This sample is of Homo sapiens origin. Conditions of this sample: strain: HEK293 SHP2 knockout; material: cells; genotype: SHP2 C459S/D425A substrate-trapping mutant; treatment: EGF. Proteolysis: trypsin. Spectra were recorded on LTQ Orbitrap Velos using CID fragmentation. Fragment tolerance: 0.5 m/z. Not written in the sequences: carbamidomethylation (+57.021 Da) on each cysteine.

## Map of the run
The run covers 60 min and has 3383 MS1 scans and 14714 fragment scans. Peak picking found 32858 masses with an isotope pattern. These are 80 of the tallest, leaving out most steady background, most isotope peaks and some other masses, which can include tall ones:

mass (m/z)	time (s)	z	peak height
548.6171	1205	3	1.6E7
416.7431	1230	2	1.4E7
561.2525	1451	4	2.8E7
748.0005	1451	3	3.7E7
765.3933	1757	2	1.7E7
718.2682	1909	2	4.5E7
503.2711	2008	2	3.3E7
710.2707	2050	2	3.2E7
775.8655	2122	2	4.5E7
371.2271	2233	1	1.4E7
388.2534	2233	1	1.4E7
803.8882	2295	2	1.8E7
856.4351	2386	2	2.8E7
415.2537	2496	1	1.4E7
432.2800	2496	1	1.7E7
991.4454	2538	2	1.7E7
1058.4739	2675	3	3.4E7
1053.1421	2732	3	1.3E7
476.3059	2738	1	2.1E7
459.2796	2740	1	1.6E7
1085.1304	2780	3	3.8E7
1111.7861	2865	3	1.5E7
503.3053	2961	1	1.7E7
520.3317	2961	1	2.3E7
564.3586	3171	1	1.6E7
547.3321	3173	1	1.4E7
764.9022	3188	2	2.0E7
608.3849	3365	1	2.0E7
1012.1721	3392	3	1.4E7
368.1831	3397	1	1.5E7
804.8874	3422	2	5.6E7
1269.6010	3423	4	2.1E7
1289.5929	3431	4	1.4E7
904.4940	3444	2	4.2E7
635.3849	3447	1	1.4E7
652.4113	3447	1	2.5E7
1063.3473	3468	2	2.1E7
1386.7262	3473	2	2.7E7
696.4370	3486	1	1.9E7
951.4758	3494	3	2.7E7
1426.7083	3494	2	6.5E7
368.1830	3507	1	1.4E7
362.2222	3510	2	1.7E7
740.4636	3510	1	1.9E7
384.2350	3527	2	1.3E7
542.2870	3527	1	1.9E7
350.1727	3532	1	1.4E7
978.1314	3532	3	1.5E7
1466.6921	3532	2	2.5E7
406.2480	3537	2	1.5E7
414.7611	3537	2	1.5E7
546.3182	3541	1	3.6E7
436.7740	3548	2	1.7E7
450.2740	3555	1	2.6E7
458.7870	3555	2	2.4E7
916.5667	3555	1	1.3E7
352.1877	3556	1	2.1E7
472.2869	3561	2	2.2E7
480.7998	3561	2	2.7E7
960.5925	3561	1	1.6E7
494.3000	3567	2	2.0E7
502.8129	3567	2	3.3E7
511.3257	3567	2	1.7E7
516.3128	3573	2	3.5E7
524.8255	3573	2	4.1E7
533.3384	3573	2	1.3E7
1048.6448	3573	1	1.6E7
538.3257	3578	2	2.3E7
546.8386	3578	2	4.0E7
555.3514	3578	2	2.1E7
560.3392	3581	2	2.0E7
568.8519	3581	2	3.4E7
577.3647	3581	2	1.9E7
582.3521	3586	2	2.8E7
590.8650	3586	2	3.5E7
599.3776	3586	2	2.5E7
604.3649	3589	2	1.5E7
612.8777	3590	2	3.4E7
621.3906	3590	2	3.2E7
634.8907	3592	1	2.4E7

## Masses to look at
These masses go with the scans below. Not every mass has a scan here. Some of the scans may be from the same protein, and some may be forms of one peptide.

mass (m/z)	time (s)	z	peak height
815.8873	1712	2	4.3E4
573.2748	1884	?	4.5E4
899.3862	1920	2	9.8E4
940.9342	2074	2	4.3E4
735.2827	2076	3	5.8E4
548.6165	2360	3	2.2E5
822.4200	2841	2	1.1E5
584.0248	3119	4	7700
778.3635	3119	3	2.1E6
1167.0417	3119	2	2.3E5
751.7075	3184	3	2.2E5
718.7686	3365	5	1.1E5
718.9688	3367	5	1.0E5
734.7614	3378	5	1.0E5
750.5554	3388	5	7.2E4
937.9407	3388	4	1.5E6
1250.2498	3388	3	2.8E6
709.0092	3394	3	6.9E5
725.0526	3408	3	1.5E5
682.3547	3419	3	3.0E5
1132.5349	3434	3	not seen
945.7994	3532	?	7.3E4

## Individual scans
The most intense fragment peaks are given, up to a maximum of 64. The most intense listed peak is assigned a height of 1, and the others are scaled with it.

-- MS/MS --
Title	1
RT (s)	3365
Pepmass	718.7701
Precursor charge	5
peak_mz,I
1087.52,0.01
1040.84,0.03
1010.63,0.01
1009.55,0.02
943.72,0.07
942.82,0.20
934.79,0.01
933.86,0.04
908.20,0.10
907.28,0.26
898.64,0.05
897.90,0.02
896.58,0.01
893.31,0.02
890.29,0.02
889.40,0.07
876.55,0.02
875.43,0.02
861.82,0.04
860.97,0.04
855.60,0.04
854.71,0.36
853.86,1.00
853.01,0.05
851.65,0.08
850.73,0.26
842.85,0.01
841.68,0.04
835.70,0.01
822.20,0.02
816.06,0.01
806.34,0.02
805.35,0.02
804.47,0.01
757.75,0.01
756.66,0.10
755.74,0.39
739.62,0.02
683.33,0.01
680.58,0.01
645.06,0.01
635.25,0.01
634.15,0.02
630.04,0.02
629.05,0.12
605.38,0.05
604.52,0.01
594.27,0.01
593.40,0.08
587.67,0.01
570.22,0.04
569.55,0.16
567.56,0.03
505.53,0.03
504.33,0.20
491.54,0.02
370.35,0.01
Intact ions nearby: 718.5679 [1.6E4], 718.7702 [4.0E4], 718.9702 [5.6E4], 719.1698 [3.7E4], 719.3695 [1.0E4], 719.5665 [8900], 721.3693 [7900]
Annotated peaks: y13^2+ 755.74 | y14^2+ 805.35 | y15^2+ 853.86 | y16^2+ 889.40 | b9 1009.55 | b15^2+ 850.73 | b16^2+ 907.28 | b17^2+ 942.82 | b19^2+ 1040.84 | b16-H2O^2+ 897.90 | b9 iso1 1010.63
First choice: LTDPKEDPIYDEPEGLAPVPPQ[+0.9840]GLYDLPREPK
Assignment confidence: toss-up
Also possible: LTDPKEDPIYDEPEGLAPVPPQGLYDLPREPK selected as M+1 [toss-up]
Source protein: Docking protein 1 (DOK1, Q99704)

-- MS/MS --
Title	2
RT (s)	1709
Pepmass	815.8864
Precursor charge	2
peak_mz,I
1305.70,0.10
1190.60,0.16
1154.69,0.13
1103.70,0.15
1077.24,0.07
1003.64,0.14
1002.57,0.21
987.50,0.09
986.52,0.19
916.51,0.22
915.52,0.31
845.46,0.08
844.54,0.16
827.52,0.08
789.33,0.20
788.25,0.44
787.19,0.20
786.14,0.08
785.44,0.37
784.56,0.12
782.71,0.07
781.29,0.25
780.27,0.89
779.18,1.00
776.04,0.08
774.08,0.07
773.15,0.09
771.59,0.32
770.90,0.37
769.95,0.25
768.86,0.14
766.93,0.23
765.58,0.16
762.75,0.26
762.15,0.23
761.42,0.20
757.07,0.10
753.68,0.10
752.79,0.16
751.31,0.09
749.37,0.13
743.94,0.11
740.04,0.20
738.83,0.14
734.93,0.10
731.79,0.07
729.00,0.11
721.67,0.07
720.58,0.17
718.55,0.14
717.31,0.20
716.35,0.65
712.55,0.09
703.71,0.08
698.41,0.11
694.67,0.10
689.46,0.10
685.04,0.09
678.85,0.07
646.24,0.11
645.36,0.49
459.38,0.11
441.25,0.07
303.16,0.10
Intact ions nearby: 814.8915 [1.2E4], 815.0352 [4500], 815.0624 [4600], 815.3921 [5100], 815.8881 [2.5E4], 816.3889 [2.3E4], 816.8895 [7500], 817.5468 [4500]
Annotated peaks: y2 303.16 | y4 459.38 | y6 645.36 | y8 844.54 | y9 915.52 | y10 1002.57 | y11 1103.70 | y12 1190.60 | y13 1305.70 | b4 441.25 | b10 986.52 | y8-NH3 827.52 | y7-H2O or b7-H2O 698.41 | b7 or y7 716.35 | y6 iso1 646.24 | y8 iso1 845.46 | y9 iso1 916.51 | b10 iso1 987.50 | y10 iso1 1003.64
First choice: DPLDSTSAQAGEGVQR
Assignment confidence: near certain
Also possible: none
Source protein: Docking protein 1 (DOK1, Q99704)

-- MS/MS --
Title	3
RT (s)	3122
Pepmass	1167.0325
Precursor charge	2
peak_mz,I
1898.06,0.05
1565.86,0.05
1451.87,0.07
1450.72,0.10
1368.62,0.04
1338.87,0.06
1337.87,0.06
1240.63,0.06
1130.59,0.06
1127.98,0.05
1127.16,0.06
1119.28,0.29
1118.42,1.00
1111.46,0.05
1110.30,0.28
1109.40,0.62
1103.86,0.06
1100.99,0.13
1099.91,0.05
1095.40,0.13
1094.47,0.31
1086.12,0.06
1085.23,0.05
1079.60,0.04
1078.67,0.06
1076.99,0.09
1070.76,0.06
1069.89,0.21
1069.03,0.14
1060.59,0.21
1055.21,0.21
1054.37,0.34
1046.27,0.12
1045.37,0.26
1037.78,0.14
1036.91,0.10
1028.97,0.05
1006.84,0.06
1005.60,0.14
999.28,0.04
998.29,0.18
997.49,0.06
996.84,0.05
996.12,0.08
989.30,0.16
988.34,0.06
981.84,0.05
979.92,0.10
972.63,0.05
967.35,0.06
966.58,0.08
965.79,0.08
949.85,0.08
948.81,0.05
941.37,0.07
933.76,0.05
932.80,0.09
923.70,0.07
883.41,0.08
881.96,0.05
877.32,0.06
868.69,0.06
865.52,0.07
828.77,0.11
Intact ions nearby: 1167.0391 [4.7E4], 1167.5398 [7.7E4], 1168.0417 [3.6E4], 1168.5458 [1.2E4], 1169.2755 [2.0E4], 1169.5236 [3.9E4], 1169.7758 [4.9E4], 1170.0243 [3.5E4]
Annotated peaks: y7 828.77 | y8 965.79 | y9 1094.47 | y10 1337.87 | y11 1450.72 | y12 1565.86 | y14^2+ 998.29 | y15^2+ 1054.37 | b6 883.41 | b9 1368.62 | b15^2+ 1037.78 | y14-H2O^2+ 989.30 | b6-H2O 865.52 | y9 iso1 1095.40 | y11 iso1 1451.87
First choice: KPLY[+79.9663]WDLY[+79.9663]EHAQQQLLK
Assignment confidence: very likely
Also possible: none
Source protein: Docking protein 1 (DOK1, Q99704)

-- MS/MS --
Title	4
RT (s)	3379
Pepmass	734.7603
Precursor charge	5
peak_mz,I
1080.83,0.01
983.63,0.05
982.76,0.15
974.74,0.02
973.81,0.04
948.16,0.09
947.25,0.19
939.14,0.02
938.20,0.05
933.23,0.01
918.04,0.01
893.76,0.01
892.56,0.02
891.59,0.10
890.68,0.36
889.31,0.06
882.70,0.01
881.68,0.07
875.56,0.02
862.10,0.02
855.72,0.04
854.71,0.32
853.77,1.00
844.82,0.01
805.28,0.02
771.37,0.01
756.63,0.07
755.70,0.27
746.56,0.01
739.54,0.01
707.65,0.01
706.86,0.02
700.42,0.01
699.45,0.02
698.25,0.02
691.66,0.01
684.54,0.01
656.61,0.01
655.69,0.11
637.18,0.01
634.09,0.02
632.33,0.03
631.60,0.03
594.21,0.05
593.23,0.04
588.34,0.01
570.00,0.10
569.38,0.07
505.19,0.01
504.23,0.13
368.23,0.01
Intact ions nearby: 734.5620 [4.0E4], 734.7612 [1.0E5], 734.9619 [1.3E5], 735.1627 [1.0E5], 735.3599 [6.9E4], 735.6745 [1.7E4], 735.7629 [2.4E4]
Annotated peaks: y13^2+ 755.70 | y15^2+ 853.77 | y16^2+ 889.31 | y16^3+ 593.23 | b14^2+ 862.10 | b15^2+ 890.68 | b16^2+ 947.25 | b17^2+ 982.76
First choice: LTDPKEDPIY[+79.9663]DEPEGLAPVPPQGLYDLPREPK selected as M+1
Assignment confidence: likely
Also possible: LTDPKEDPIY[+79.9663]DEPEGLAPVPPQ[+0.9840]GLYDLPREPK [long shot]
Source protein: Docking protein 1 (DOK1, Q99704)

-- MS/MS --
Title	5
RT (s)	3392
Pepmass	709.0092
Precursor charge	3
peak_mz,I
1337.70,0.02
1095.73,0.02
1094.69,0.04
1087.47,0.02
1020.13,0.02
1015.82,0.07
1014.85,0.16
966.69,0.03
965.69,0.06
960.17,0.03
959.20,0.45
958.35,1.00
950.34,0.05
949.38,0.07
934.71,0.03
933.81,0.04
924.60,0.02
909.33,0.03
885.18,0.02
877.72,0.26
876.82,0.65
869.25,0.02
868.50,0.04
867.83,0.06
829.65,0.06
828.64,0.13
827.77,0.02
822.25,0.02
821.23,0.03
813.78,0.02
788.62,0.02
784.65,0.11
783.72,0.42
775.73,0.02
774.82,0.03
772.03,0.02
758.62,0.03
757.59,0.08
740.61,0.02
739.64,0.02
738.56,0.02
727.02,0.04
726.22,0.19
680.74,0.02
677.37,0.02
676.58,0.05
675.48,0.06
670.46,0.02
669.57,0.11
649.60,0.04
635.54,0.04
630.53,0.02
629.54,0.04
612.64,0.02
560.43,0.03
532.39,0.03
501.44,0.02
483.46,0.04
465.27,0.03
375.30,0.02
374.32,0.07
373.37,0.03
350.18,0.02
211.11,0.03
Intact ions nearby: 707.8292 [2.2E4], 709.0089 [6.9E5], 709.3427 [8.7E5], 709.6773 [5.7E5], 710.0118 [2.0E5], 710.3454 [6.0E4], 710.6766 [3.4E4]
Compared with scan 3, this peptide measures about 208.04 Da lighter. Recurring here: that scan's y7, y8, y9 and y10. Moved by the same mass: that scan's b6 to 675.48 (b5 here).
Annotated peaks: y3 373.37 | y4 501.44 | y5 629.54 | y6 757.59 | y7 828.64 | y8 965.69 | y9 1094.69 | y10 1337.70 | y10^2+ 669.57 | y11^2+ 726.22 | y12^2+ 783.72 | y14^2+ 958.35 | y15^2+ 1014.85 | b3 374.32 | b4 560.43 | b5 675.48 | b9^2+ 649.60 | a4 532.39 | y13^2+ or b13^2+ 876.82 | b3 iso1 375.30 | y5 iso1 630.53 | y6 iso1 758.62 | y7 iso1 829.65 | y8 iso1 966.69 | y9 iso1 1095.73
First choice: PLYWDLY[+79.9663]EHAQQQLLK
Assignment confidence: near certain
Also possible: none
Source protein: Docking protein 1 (DOK1, Q99704)

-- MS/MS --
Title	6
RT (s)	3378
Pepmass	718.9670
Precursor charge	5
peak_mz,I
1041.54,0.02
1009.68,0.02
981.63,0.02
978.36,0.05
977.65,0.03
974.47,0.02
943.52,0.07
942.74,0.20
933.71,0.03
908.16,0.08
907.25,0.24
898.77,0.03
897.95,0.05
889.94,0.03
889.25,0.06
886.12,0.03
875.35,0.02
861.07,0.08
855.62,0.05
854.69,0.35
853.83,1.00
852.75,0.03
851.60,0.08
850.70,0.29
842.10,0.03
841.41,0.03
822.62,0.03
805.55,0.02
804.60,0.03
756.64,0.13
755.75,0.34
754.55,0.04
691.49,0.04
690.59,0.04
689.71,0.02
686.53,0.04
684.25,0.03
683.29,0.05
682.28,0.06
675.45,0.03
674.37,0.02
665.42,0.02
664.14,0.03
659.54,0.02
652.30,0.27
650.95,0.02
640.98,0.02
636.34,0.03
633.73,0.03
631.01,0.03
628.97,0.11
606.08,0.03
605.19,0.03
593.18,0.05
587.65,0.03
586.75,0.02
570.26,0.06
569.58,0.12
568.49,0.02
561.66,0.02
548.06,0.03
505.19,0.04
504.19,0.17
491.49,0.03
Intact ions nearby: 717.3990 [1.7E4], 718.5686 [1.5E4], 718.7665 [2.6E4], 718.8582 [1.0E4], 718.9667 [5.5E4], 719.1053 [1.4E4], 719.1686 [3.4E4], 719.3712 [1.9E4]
Annotated peaks: y13^2+ 755.75 | y15^2+ 853.83 | b15^2+ 850.70 | b16^2+ 907.25 | b17^2+ 942.74
First choice: LTDPKEDPIYDEPEGLAPVPPQ[+0.9840]GLYDLPREPK selected as M+1
Assignment confidence: toss-up
Also possible: LTDPKEDPIYDEPEGLAPVPPQGLYDLPREPK selected as M+2 [long shot]
Source protein: Docking protein 1 (DOK1, Q99704), if the peptide is right

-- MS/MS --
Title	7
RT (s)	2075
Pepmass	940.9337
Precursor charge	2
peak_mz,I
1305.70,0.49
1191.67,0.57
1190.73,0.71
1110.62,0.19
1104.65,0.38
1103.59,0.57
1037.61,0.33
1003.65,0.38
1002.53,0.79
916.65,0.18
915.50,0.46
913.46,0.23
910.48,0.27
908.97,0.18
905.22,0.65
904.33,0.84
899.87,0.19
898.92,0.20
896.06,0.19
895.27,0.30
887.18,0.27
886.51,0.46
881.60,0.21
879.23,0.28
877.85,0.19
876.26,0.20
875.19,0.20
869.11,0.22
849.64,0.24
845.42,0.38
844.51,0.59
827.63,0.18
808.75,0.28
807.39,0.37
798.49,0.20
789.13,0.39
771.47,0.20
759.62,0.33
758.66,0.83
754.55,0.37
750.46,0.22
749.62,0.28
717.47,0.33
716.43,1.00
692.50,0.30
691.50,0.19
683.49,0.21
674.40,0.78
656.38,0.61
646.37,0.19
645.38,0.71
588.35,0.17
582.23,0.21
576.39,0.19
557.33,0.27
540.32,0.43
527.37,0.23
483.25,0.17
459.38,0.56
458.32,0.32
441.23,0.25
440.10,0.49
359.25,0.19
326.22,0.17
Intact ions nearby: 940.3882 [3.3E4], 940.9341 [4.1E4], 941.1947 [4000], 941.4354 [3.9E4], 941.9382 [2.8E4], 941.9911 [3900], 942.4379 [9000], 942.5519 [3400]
Compared with scan 2, this peptide measures about 250.09 Da heavier. Recurring here: that scan's y4, y6, y8, y9, y10, y11, y12 and y13.
Annotated peaks: y4 459.38 | y5 588.35 | y6 645.38 | y7 716.43 | y8 844.51 | y9 915.50 | y9^2+ 458.32 | y10 1002.53 | y11 1103.59 | y12 1190.73 | y13 1305.70 | y15^2+ 758.66 | b5 576.39 | b10 1037.61 | y15-H2O^2+ 749.62 | y6 iso1 646.37 | y7 iso1 717.47 | y8 iso1 845.42 | y9 iso1 916.65 | y10 iso1 1003.65 | y11 iso1 1104.65 | y12 iso1 1191.67
First choice: YSDPLDSTSAQAGEGVQR
Assignment confidence: near certain
Also possible: none
Source protein: Docking protein 1 (DOK1, Q99704)

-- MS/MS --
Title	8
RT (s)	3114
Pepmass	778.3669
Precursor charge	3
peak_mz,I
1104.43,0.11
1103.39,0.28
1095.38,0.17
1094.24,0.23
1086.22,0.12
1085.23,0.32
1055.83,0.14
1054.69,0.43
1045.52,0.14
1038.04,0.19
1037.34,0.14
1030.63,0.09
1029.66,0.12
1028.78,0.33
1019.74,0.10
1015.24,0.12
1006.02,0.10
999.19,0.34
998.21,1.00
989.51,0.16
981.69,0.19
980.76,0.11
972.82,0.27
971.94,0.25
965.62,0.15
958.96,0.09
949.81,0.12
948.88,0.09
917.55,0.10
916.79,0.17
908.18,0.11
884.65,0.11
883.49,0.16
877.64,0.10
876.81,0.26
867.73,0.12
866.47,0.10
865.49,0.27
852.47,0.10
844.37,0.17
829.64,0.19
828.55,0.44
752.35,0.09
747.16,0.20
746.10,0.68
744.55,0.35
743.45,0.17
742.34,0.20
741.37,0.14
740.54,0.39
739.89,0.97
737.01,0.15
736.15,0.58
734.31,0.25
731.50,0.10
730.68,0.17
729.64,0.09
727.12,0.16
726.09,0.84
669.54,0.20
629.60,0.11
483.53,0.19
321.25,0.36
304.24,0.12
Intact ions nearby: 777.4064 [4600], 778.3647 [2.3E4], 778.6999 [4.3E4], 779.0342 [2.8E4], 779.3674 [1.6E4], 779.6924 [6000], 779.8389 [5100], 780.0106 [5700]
The same neutral mass as scan 3, at another charge and at about the same time. Recurring here: scan 3's b6, y7, y8, y14^2+ and y15^2+.
Annotated peaks: y7 828.55 | y8 965.62 | y8^2+ 483.53 | y10^2+ 669.54 | y11^2+ 726.09 | y14^2+ 998.21 | y15^2+ 1054.69 | y16^2+ 1103.39 | b6 883.49 | b13^2+ 916.79 | b3-H2O 321.25 | b10-H2O^2+ 744.55 | b16-H2O^2+ 1085.23 | b16^2+ or y16-H2O^2+ 1094.24 | y7 iso1 829.64 | b6 iso1 884.65
First choice: KPLY[+79.9663]WDLY[+79.9663]EHAQQQLLK
Assignment confidence: near certain
Also possible: none
Source protein: Docking protein 1 (DOK1, Q99704)

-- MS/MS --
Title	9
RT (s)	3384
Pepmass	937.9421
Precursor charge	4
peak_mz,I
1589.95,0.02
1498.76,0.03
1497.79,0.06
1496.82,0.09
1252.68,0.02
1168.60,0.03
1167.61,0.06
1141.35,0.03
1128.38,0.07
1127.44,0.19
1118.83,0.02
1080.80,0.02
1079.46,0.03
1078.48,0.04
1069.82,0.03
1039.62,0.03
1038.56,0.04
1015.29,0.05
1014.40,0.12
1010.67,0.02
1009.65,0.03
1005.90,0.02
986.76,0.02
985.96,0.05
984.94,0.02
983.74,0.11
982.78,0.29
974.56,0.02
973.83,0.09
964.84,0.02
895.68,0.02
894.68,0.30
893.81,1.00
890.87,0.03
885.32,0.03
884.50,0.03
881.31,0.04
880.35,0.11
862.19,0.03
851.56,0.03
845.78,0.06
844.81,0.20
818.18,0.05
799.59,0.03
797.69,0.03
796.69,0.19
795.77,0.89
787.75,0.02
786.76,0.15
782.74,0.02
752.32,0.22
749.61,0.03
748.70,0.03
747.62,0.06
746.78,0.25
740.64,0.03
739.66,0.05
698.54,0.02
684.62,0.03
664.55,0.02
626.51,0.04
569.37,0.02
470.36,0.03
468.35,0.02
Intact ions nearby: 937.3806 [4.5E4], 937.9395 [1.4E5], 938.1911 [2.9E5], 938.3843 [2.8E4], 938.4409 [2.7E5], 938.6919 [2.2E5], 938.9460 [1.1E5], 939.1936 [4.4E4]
Annotated peaks: y5 626.51 | y12^2+ 746.78 | y13^2+ 795.77 | y14^2+ 844.81 | y15^2+ 893.81 | y18^2+ 1014.40 | y19^2+ 1078.48 | y20^2+ 1127.44 | b9 1009.65 | b10 1252.68 | b17^2+ 982.78 | b17-H2O^2+ or b17-NH3^2+ 973.83 | b12 or b26-H2O^2+ 1496.82 | b9 iso1 1010.67
First choice: LTDPKEDPIY[+79.9663]DEPEGLAPVPPQGLY[+79.9663]DLPREPK
Assignment confidence: very likely
Also possible: none
Source protein: Docking protein 1 (DOK1, Q99704)

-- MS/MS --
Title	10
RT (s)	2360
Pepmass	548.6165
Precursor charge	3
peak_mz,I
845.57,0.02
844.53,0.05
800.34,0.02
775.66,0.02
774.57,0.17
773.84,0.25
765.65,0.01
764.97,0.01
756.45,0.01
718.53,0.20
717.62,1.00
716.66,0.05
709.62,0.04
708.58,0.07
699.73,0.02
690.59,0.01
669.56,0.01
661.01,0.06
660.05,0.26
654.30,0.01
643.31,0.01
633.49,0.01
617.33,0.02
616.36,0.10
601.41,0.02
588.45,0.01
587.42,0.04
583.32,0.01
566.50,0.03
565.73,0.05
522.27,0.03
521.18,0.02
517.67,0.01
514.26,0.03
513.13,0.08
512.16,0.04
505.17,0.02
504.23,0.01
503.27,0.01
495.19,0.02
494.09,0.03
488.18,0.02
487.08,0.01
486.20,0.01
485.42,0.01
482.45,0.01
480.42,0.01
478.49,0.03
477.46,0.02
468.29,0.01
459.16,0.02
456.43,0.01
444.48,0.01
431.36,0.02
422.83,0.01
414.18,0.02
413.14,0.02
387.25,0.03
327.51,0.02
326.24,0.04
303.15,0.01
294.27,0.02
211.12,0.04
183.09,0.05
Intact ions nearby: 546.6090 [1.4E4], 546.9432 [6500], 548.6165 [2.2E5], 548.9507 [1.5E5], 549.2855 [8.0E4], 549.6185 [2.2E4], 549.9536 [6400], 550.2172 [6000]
Annotated peaks: y5 587.42 | y5^2+ 294.27 | y7^2+ 387.25 | y8 844.53 | y10^2+ 522.27 | y12^2+ 616.36 | y13^2+ 660.05 | y14^2+ 717.62 | y15^2+ 773.84 | b2 211.12 | b3 326.24 | y5 iso1 588.45 | y8 iso1 845.57
First choice: PLDSTSAQAGEGVQRK
Assignment confidence: near certain
Also possible: none
Source protein: Docking protein 1 (DOK1, Q99704)

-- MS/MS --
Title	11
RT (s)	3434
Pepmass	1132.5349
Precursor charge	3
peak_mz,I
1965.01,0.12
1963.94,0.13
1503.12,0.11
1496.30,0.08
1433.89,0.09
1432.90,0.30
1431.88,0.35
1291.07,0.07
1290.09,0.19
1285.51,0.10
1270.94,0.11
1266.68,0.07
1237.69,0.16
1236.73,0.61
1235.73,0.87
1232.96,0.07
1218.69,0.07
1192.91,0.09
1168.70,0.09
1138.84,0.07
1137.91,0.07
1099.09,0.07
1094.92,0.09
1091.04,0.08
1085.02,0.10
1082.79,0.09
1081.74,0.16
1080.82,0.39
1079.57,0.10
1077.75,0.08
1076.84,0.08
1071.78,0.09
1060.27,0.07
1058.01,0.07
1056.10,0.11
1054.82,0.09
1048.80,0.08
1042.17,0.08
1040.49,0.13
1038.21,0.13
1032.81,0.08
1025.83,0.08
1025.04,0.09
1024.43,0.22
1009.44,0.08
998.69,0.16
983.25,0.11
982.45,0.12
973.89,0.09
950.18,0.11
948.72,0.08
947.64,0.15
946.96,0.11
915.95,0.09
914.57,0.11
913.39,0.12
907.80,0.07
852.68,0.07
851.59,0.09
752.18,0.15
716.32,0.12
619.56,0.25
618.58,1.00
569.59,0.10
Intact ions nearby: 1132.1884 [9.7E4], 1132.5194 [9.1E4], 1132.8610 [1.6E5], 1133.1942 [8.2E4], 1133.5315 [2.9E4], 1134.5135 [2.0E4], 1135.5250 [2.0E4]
Annotated peaks: y7 913.39 | y10 1235.73 | y10^2+ 618.58 | y12 1431.88 | y13^2+ 752.18 | y17^2+ 950.18 | y28^3+ 1094.92 | b9 1009.44 | b16^2+ 946.96 | b17 1963.94 | b17^2+ 982.45 | b19^2+ 1080.82 | y10-NH3 1218.69 | b21-H2O^2+ 1168.70 | b22-H2O^2+ 1232.96 | y10 iso1 1236.73 | y12 iso1 1432.90 | b17 iso1 1965.01
First choice: LTDPKEDPIY[+79.9663]DEPEGLAPVPPQGLY[+79.9663]DLPR selected as M+1
Assignment confidence: very likely
Also possible: none
Source protein: Docking protein 1 (DOK1, Q99704)

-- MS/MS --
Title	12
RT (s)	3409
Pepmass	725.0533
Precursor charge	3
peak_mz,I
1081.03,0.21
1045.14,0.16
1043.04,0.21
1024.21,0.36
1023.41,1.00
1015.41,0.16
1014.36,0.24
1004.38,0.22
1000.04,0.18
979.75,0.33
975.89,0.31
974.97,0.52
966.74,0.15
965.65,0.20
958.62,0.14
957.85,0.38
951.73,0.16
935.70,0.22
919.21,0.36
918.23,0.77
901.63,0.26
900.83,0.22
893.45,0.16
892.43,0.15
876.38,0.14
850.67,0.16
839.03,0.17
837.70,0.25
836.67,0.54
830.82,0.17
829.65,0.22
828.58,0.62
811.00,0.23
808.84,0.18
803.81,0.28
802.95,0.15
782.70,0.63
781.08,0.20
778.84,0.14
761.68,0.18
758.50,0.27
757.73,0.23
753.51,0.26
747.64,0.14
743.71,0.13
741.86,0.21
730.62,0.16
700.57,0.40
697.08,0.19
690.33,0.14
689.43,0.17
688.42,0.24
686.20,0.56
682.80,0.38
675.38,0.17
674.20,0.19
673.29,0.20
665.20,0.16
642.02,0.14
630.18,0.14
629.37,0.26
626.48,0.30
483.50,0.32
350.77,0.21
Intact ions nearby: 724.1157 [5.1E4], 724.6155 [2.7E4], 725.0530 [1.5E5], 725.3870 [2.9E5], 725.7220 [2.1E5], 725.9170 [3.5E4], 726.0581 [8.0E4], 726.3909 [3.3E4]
Compared with scan 3, the neutral mass is about 159.91 Da lighter. Shared peaks include that scan's y7 and y8. Shifted by that mass, divided by the ion's charge: scan 3's b15^2+ to 957.85, y14^2+ to 918.23.
Annotated peaks: y6 757.73 | y7 828.58 | y8 965.65 | y8^2+ 483.50 | y11^2+ 686.20 | y12^2+ 743.71 | y13^2+ 836.67 | y14^2+ 918.23 | y15^2+ 974.97 | y16^2+ 1023.41 | y16^3+ 682.80 | b5 688.42 | b15^2+ 957.85 | y5 or y10^2+ 629.37 | b16^2+ or y16-H2O^2+ 1014.36 | y7 iso1 829.65 | y8 iso1 966.74
First choice: KPLYWDLYEHAQQQLLK
Assignment confidence: near certain
Also possible: none
Source protein: Docking protein 1 (DOK1, Q99704)

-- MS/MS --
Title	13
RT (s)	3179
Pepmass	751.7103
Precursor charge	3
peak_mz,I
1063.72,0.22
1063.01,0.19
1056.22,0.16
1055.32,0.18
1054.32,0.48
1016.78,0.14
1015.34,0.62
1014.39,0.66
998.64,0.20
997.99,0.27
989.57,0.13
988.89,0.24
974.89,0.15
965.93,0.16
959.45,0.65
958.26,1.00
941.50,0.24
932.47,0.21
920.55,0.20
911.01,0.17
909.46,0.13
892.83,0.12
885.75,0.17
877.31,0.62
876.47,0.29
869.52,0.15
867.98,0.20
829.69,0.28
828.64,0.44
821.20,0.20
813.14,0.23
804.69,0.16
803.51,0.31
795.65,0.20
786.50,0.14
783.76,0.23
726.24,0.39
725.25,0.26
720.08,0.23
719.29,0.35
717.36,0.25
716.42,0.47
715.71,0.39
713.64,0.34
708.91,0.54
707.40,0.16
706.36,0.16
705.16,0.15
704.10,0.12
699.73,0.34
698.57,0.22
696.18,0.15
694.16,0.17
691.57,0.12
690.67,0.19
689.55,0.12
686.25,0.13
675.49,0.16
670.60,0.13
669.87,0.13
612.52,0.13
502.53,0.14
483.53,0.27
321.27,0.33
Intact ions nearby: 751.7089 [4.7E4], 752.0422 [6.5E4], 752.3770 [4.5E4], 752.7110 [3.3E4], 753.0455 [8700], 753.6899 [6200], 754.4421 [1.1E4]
Against scan 3, this peptide measures about 79.94 Da lighter. The peaks in common include scan 3's y7. Shifted by that mass, divided by the ion's charge: that scan's b6 to 803.51, y14^2+ to 958.26, y15^2+ to 1014.39.
Annotated peaks: y7 828.64 | y8^2+ 483.53 | y11^2+ 726.24 | y12^2+ 783.76 | y13^2+ 876.47 | y14^2+ 958.26 | y15^2+ 1014.39 | y16^2+ 1063.01 | b6 803.51 | b10^2+ 713.64 | b12^2+ 813.14 | b13^2+ 877.31 | b16^2+ 1054.32 | b3-H2O 321.27 | b6 iso1 804.69 | y7 iso1 829.69
First choice: KPLYWDLY[+79.9663]EHAQQQLLK
Assignment confidence: near certain
Also possible: none
Source protein: Docking protein 1 (DOK1, Q99704)

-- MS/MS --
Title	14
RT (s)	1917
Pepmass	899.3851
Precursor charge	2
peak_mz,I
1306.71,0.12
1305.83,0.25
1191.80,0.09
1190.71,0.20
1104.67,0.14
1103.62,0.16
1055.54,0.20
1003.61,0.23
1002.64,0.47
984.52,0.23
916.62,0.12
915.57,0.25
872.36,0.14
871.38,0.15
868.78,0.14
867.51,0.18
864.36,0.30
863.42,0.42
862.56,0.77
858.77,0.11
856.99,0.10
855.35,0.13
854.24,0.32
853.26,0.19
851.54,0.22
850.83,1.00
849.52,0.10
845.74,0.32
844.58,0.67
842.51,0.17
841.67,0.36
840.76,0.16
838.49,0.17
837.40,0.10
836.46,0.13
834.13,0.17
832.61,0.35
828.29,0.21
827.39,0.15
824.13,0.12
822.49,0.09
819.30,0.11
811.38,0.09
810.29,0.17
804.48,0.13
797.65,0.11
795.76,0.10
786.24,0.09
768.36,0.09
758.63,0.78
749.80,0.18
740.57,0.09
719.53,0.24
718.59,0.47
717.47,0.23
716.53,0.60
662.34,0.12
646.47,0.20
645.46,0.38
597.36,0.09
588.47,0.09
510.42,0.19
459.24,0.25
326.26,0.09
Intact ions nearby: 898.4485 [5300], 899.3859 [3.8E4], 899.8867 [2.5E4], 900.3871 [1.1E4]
Against scan 7, this peptide measures about 83.10 Da lighter. Recurring here: that scan's y7, y8, y9, y10, y11, y12, y13 and y15^2+.
Annotated peaks: y5 588.47 | y6 645.46 | y7 716.53 | y8 844.58 | y9 915.57 | y10 1002.64 | y11 1103.62 | y12 1190.71 | y13 1305.83 | y15^2+ 758.63 | b5-H3PO4 510.42 | b6-H3PO4 597.36 | b10-H3PO4 984.52 | b11-H3PO4 1055.54 | a7 768.36 | p-H3PO4^2+ 850.83 | y6 iso1 646.47 | y7 iso1 717.47 | y8 iso1 845.74 | y9 iso1 916.62 | y10 iso1 1003.61 | y12 iso1 1191.80 | y13 iso1 1306.71
First choice: S[+79.9663]DPLDSTSAQAGEGVQR
Assignment confidence: near certain
Also possible: none
Source protein: Docking protein 1 (DOK1, Q99704)

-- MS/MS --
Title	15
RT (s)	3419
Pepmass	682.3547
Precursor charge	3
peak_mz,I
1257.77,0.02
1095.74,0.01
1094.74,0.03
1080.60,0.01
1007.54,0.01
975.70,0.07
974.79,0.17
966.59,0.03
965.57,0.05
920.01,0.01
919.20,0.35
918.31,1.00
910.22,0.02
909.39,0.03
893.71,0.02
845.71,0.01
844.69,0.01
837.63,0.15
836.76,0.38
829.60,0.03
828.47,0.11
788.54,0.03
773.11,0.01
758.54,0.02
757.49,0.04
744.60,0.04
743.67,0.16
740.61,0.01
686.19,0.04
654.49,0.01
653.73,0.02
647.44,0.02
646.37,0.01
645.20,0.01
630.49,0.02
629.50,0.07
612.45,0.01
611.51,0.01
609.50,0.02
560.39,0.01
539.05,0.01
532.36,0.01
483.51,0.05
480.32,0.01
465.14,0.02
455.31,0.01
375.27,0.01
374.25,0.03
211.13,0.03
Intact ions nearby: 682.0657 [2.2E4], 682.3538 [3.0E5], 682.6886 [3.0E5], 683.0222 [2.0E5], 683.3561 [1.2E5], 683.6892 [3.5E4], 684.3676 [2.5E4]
Against scan 5, this peptide measures about 79.96 Da lighter. Shared peaks include scan 5's b3, y6, y7, y8 and y9. Shifted by that mass, divided by the ion's charge: that scan's b9^2+ to 609.50, y11^2+ to 686.19, y12^2+ to 743.67, y14^2+ to 918.31, y15^2+ to 974.79.
Annotated peaks: y6 757.49 | y7 828.47 | y8 965.57 | y9 1094.74 | y11^2+ 686.19 | y12^2+ 743.67 | y14^2+ 918.31 | y15^2+ 974.79 | b2 211.13 | b3 374.25 | b6 788.54 | b9^2+ 609.50 | b14^2+ 893.71 | y13^2+ or b13^2+ 836.76 | b3 iso1 375.27 | y6 iso1 758.54 | y7 iso1 829.60 | y8 iso1 966.59 | y9 iso1 1095.74
First choice: PLYWDLYEHAQQQLLK
Assignment confidence: near certain
Also possible: none
Source protein: Docking protein 1 (DOK1, Q99704)

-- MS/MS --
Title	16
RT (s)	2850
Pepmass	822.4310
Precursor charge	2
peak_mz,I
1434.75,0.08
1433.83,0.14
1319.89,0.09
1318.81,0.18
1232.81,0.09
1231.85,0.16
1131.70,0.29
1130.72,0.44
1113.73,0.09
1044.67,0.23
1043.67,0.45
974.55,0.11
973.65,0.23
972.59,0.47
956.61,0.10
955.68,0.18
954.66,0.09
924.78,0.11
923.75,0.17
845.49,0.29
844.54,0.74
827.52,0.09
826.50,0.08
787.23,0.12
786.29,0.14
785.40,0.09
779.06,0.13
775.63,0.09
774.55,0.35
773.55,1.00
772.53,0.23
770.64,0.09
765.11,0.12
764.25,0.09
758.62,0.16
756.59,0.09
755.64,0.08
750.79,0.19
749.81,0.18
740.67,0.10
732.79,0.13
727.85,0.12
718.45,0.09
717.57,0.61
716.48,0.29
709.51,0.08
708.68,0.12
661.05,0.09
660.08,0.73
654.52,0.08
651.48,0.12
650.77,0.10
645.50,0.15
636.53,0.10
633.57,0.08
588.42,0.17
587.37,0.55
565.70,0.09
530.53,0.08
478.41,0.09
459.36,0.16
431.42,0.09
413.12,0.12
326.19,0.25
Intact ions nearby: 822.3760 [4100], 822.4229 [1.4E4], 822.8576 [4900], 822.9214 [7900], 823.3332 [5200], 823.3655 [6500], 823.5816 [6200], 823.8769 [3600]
The same neutral mass as scan 10, at another charge, but 8 min later. Recurring here: that scan's b3, y5, y8, y13^2+ and y14^2+.
Annotated peaks: y3 431.42 | y4 530.53 | y5 587.37 | y6 716.48 | y7 773.55 | y8 844.54 | y9 972.59 | y10 1043.67 | y11 1130.72 | y12 1231.85 | y13 1318.81 | y13^2+ 660.08 | y14 1433.83 | y14^2+ 717.57 | b3 326.19 | y8-H2O 826.50 | y8-NH3 827.52 | y5 iso1 588.42 | y7 iso1 774.55 | y8 iso1 845.49 | y9 iso1 973.65 | y10 iso1 1044.67 | y11 iso1 1131.70 | y12 iso1 1232.81 | y13 iso1 1319.89 | y14 iso1 1434.75
First choice: PLDSTSAQAGEGVQRK
Assignment confidence: very likely
Also possible: none
Source protein: Docking protein 1 (DOK1, Q99704)

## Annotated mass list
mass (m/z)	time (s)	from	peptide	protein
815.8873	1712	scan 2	DPLDSTSAQAGEGVQR	DOK1
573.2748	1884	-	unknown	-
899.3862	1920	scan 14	S[+79.9663]DPLDSTSAQAGEGVQR	DOK1
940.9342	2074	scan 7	YSDPLDSTSAQAGEGVQR	DOK1
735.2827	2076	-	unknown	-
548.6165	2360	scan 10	PLDSTSAQAGEGVQRK	DOK1
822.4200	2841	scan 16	PLDSTSAQAGEGVQRK	DOK1
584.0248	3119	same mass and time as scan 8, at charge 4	KPLY[+79.9663]WDLY[+79.9663]EHAQQQLLK	DOK1
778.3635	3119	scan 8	KPLY[+79.9663]WDLY[+79.9663]EHAQQQLLK	DOK1
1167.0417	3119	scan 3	KPLY[+79.9663]WDLY[+79.9663]EHAQQQLLK	DOK1
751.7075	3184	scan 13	KPLYWDLY[+79.9663]EHAQQQLLK	DOK1
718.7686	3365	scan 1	LTDPKEDPIYDEPEGLAPVPPQ[+0.9840]GLYDLPREPK (uncertain)	DOK1
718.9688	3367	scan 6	LTDPKEDPIYDEPEGLAPVPPQ[+0.9840]GLYDLPREPK selected as M+1 (uncertain)	DOK1, if the peptide is right
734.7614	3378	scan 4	LTDPKEDPIY[+79.9663]DEPEGLAPVPPQGLYDLPREPK selected as M+1 (uncertain)	DOK1
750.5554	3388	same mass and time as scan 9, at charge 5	LTDPKEDPIY[+79.9663]DEPEGLAPVPPQGLY[+79.9663]DLPREPK	DOK1
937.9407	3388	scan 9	LTDPKEDPIY[+79.9663]DEPEGLAPVPPQGLY[+79.9663]DLPREPK	DOK1
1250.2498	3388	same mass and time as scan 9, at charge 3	LTDPKEDPIY[+79.9663]DEPEGLAPVPPQGLY[+79.9663]DLPREPK	DOK1
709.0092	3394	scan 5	PLYWDLY[+79.9663]EHAQQQLLK	DOK1
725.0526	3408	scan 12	KPLYWDLYEHAQQQLLK	DOK1
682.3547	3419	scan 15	PLYWDLYEHAQQQLLK	DOK1
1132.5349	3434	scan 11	LTDPKEDPIY[+79.9663]DEPEGLAPVPPQGLY[+79.9663]DLPR selected as M+1	DOK1
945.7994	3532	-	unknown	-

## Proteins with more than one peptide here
- Scans 1, 2, 3, 4, 5, 7, 8, 9, 10, 11, 12, 13, 14, 15 and 16: 8 peptides of Docking protein 1 (DOK1, Q99704). These scans cover residues 315-350 and 353-384 of its 481 residues. Scan 6 may belong here too.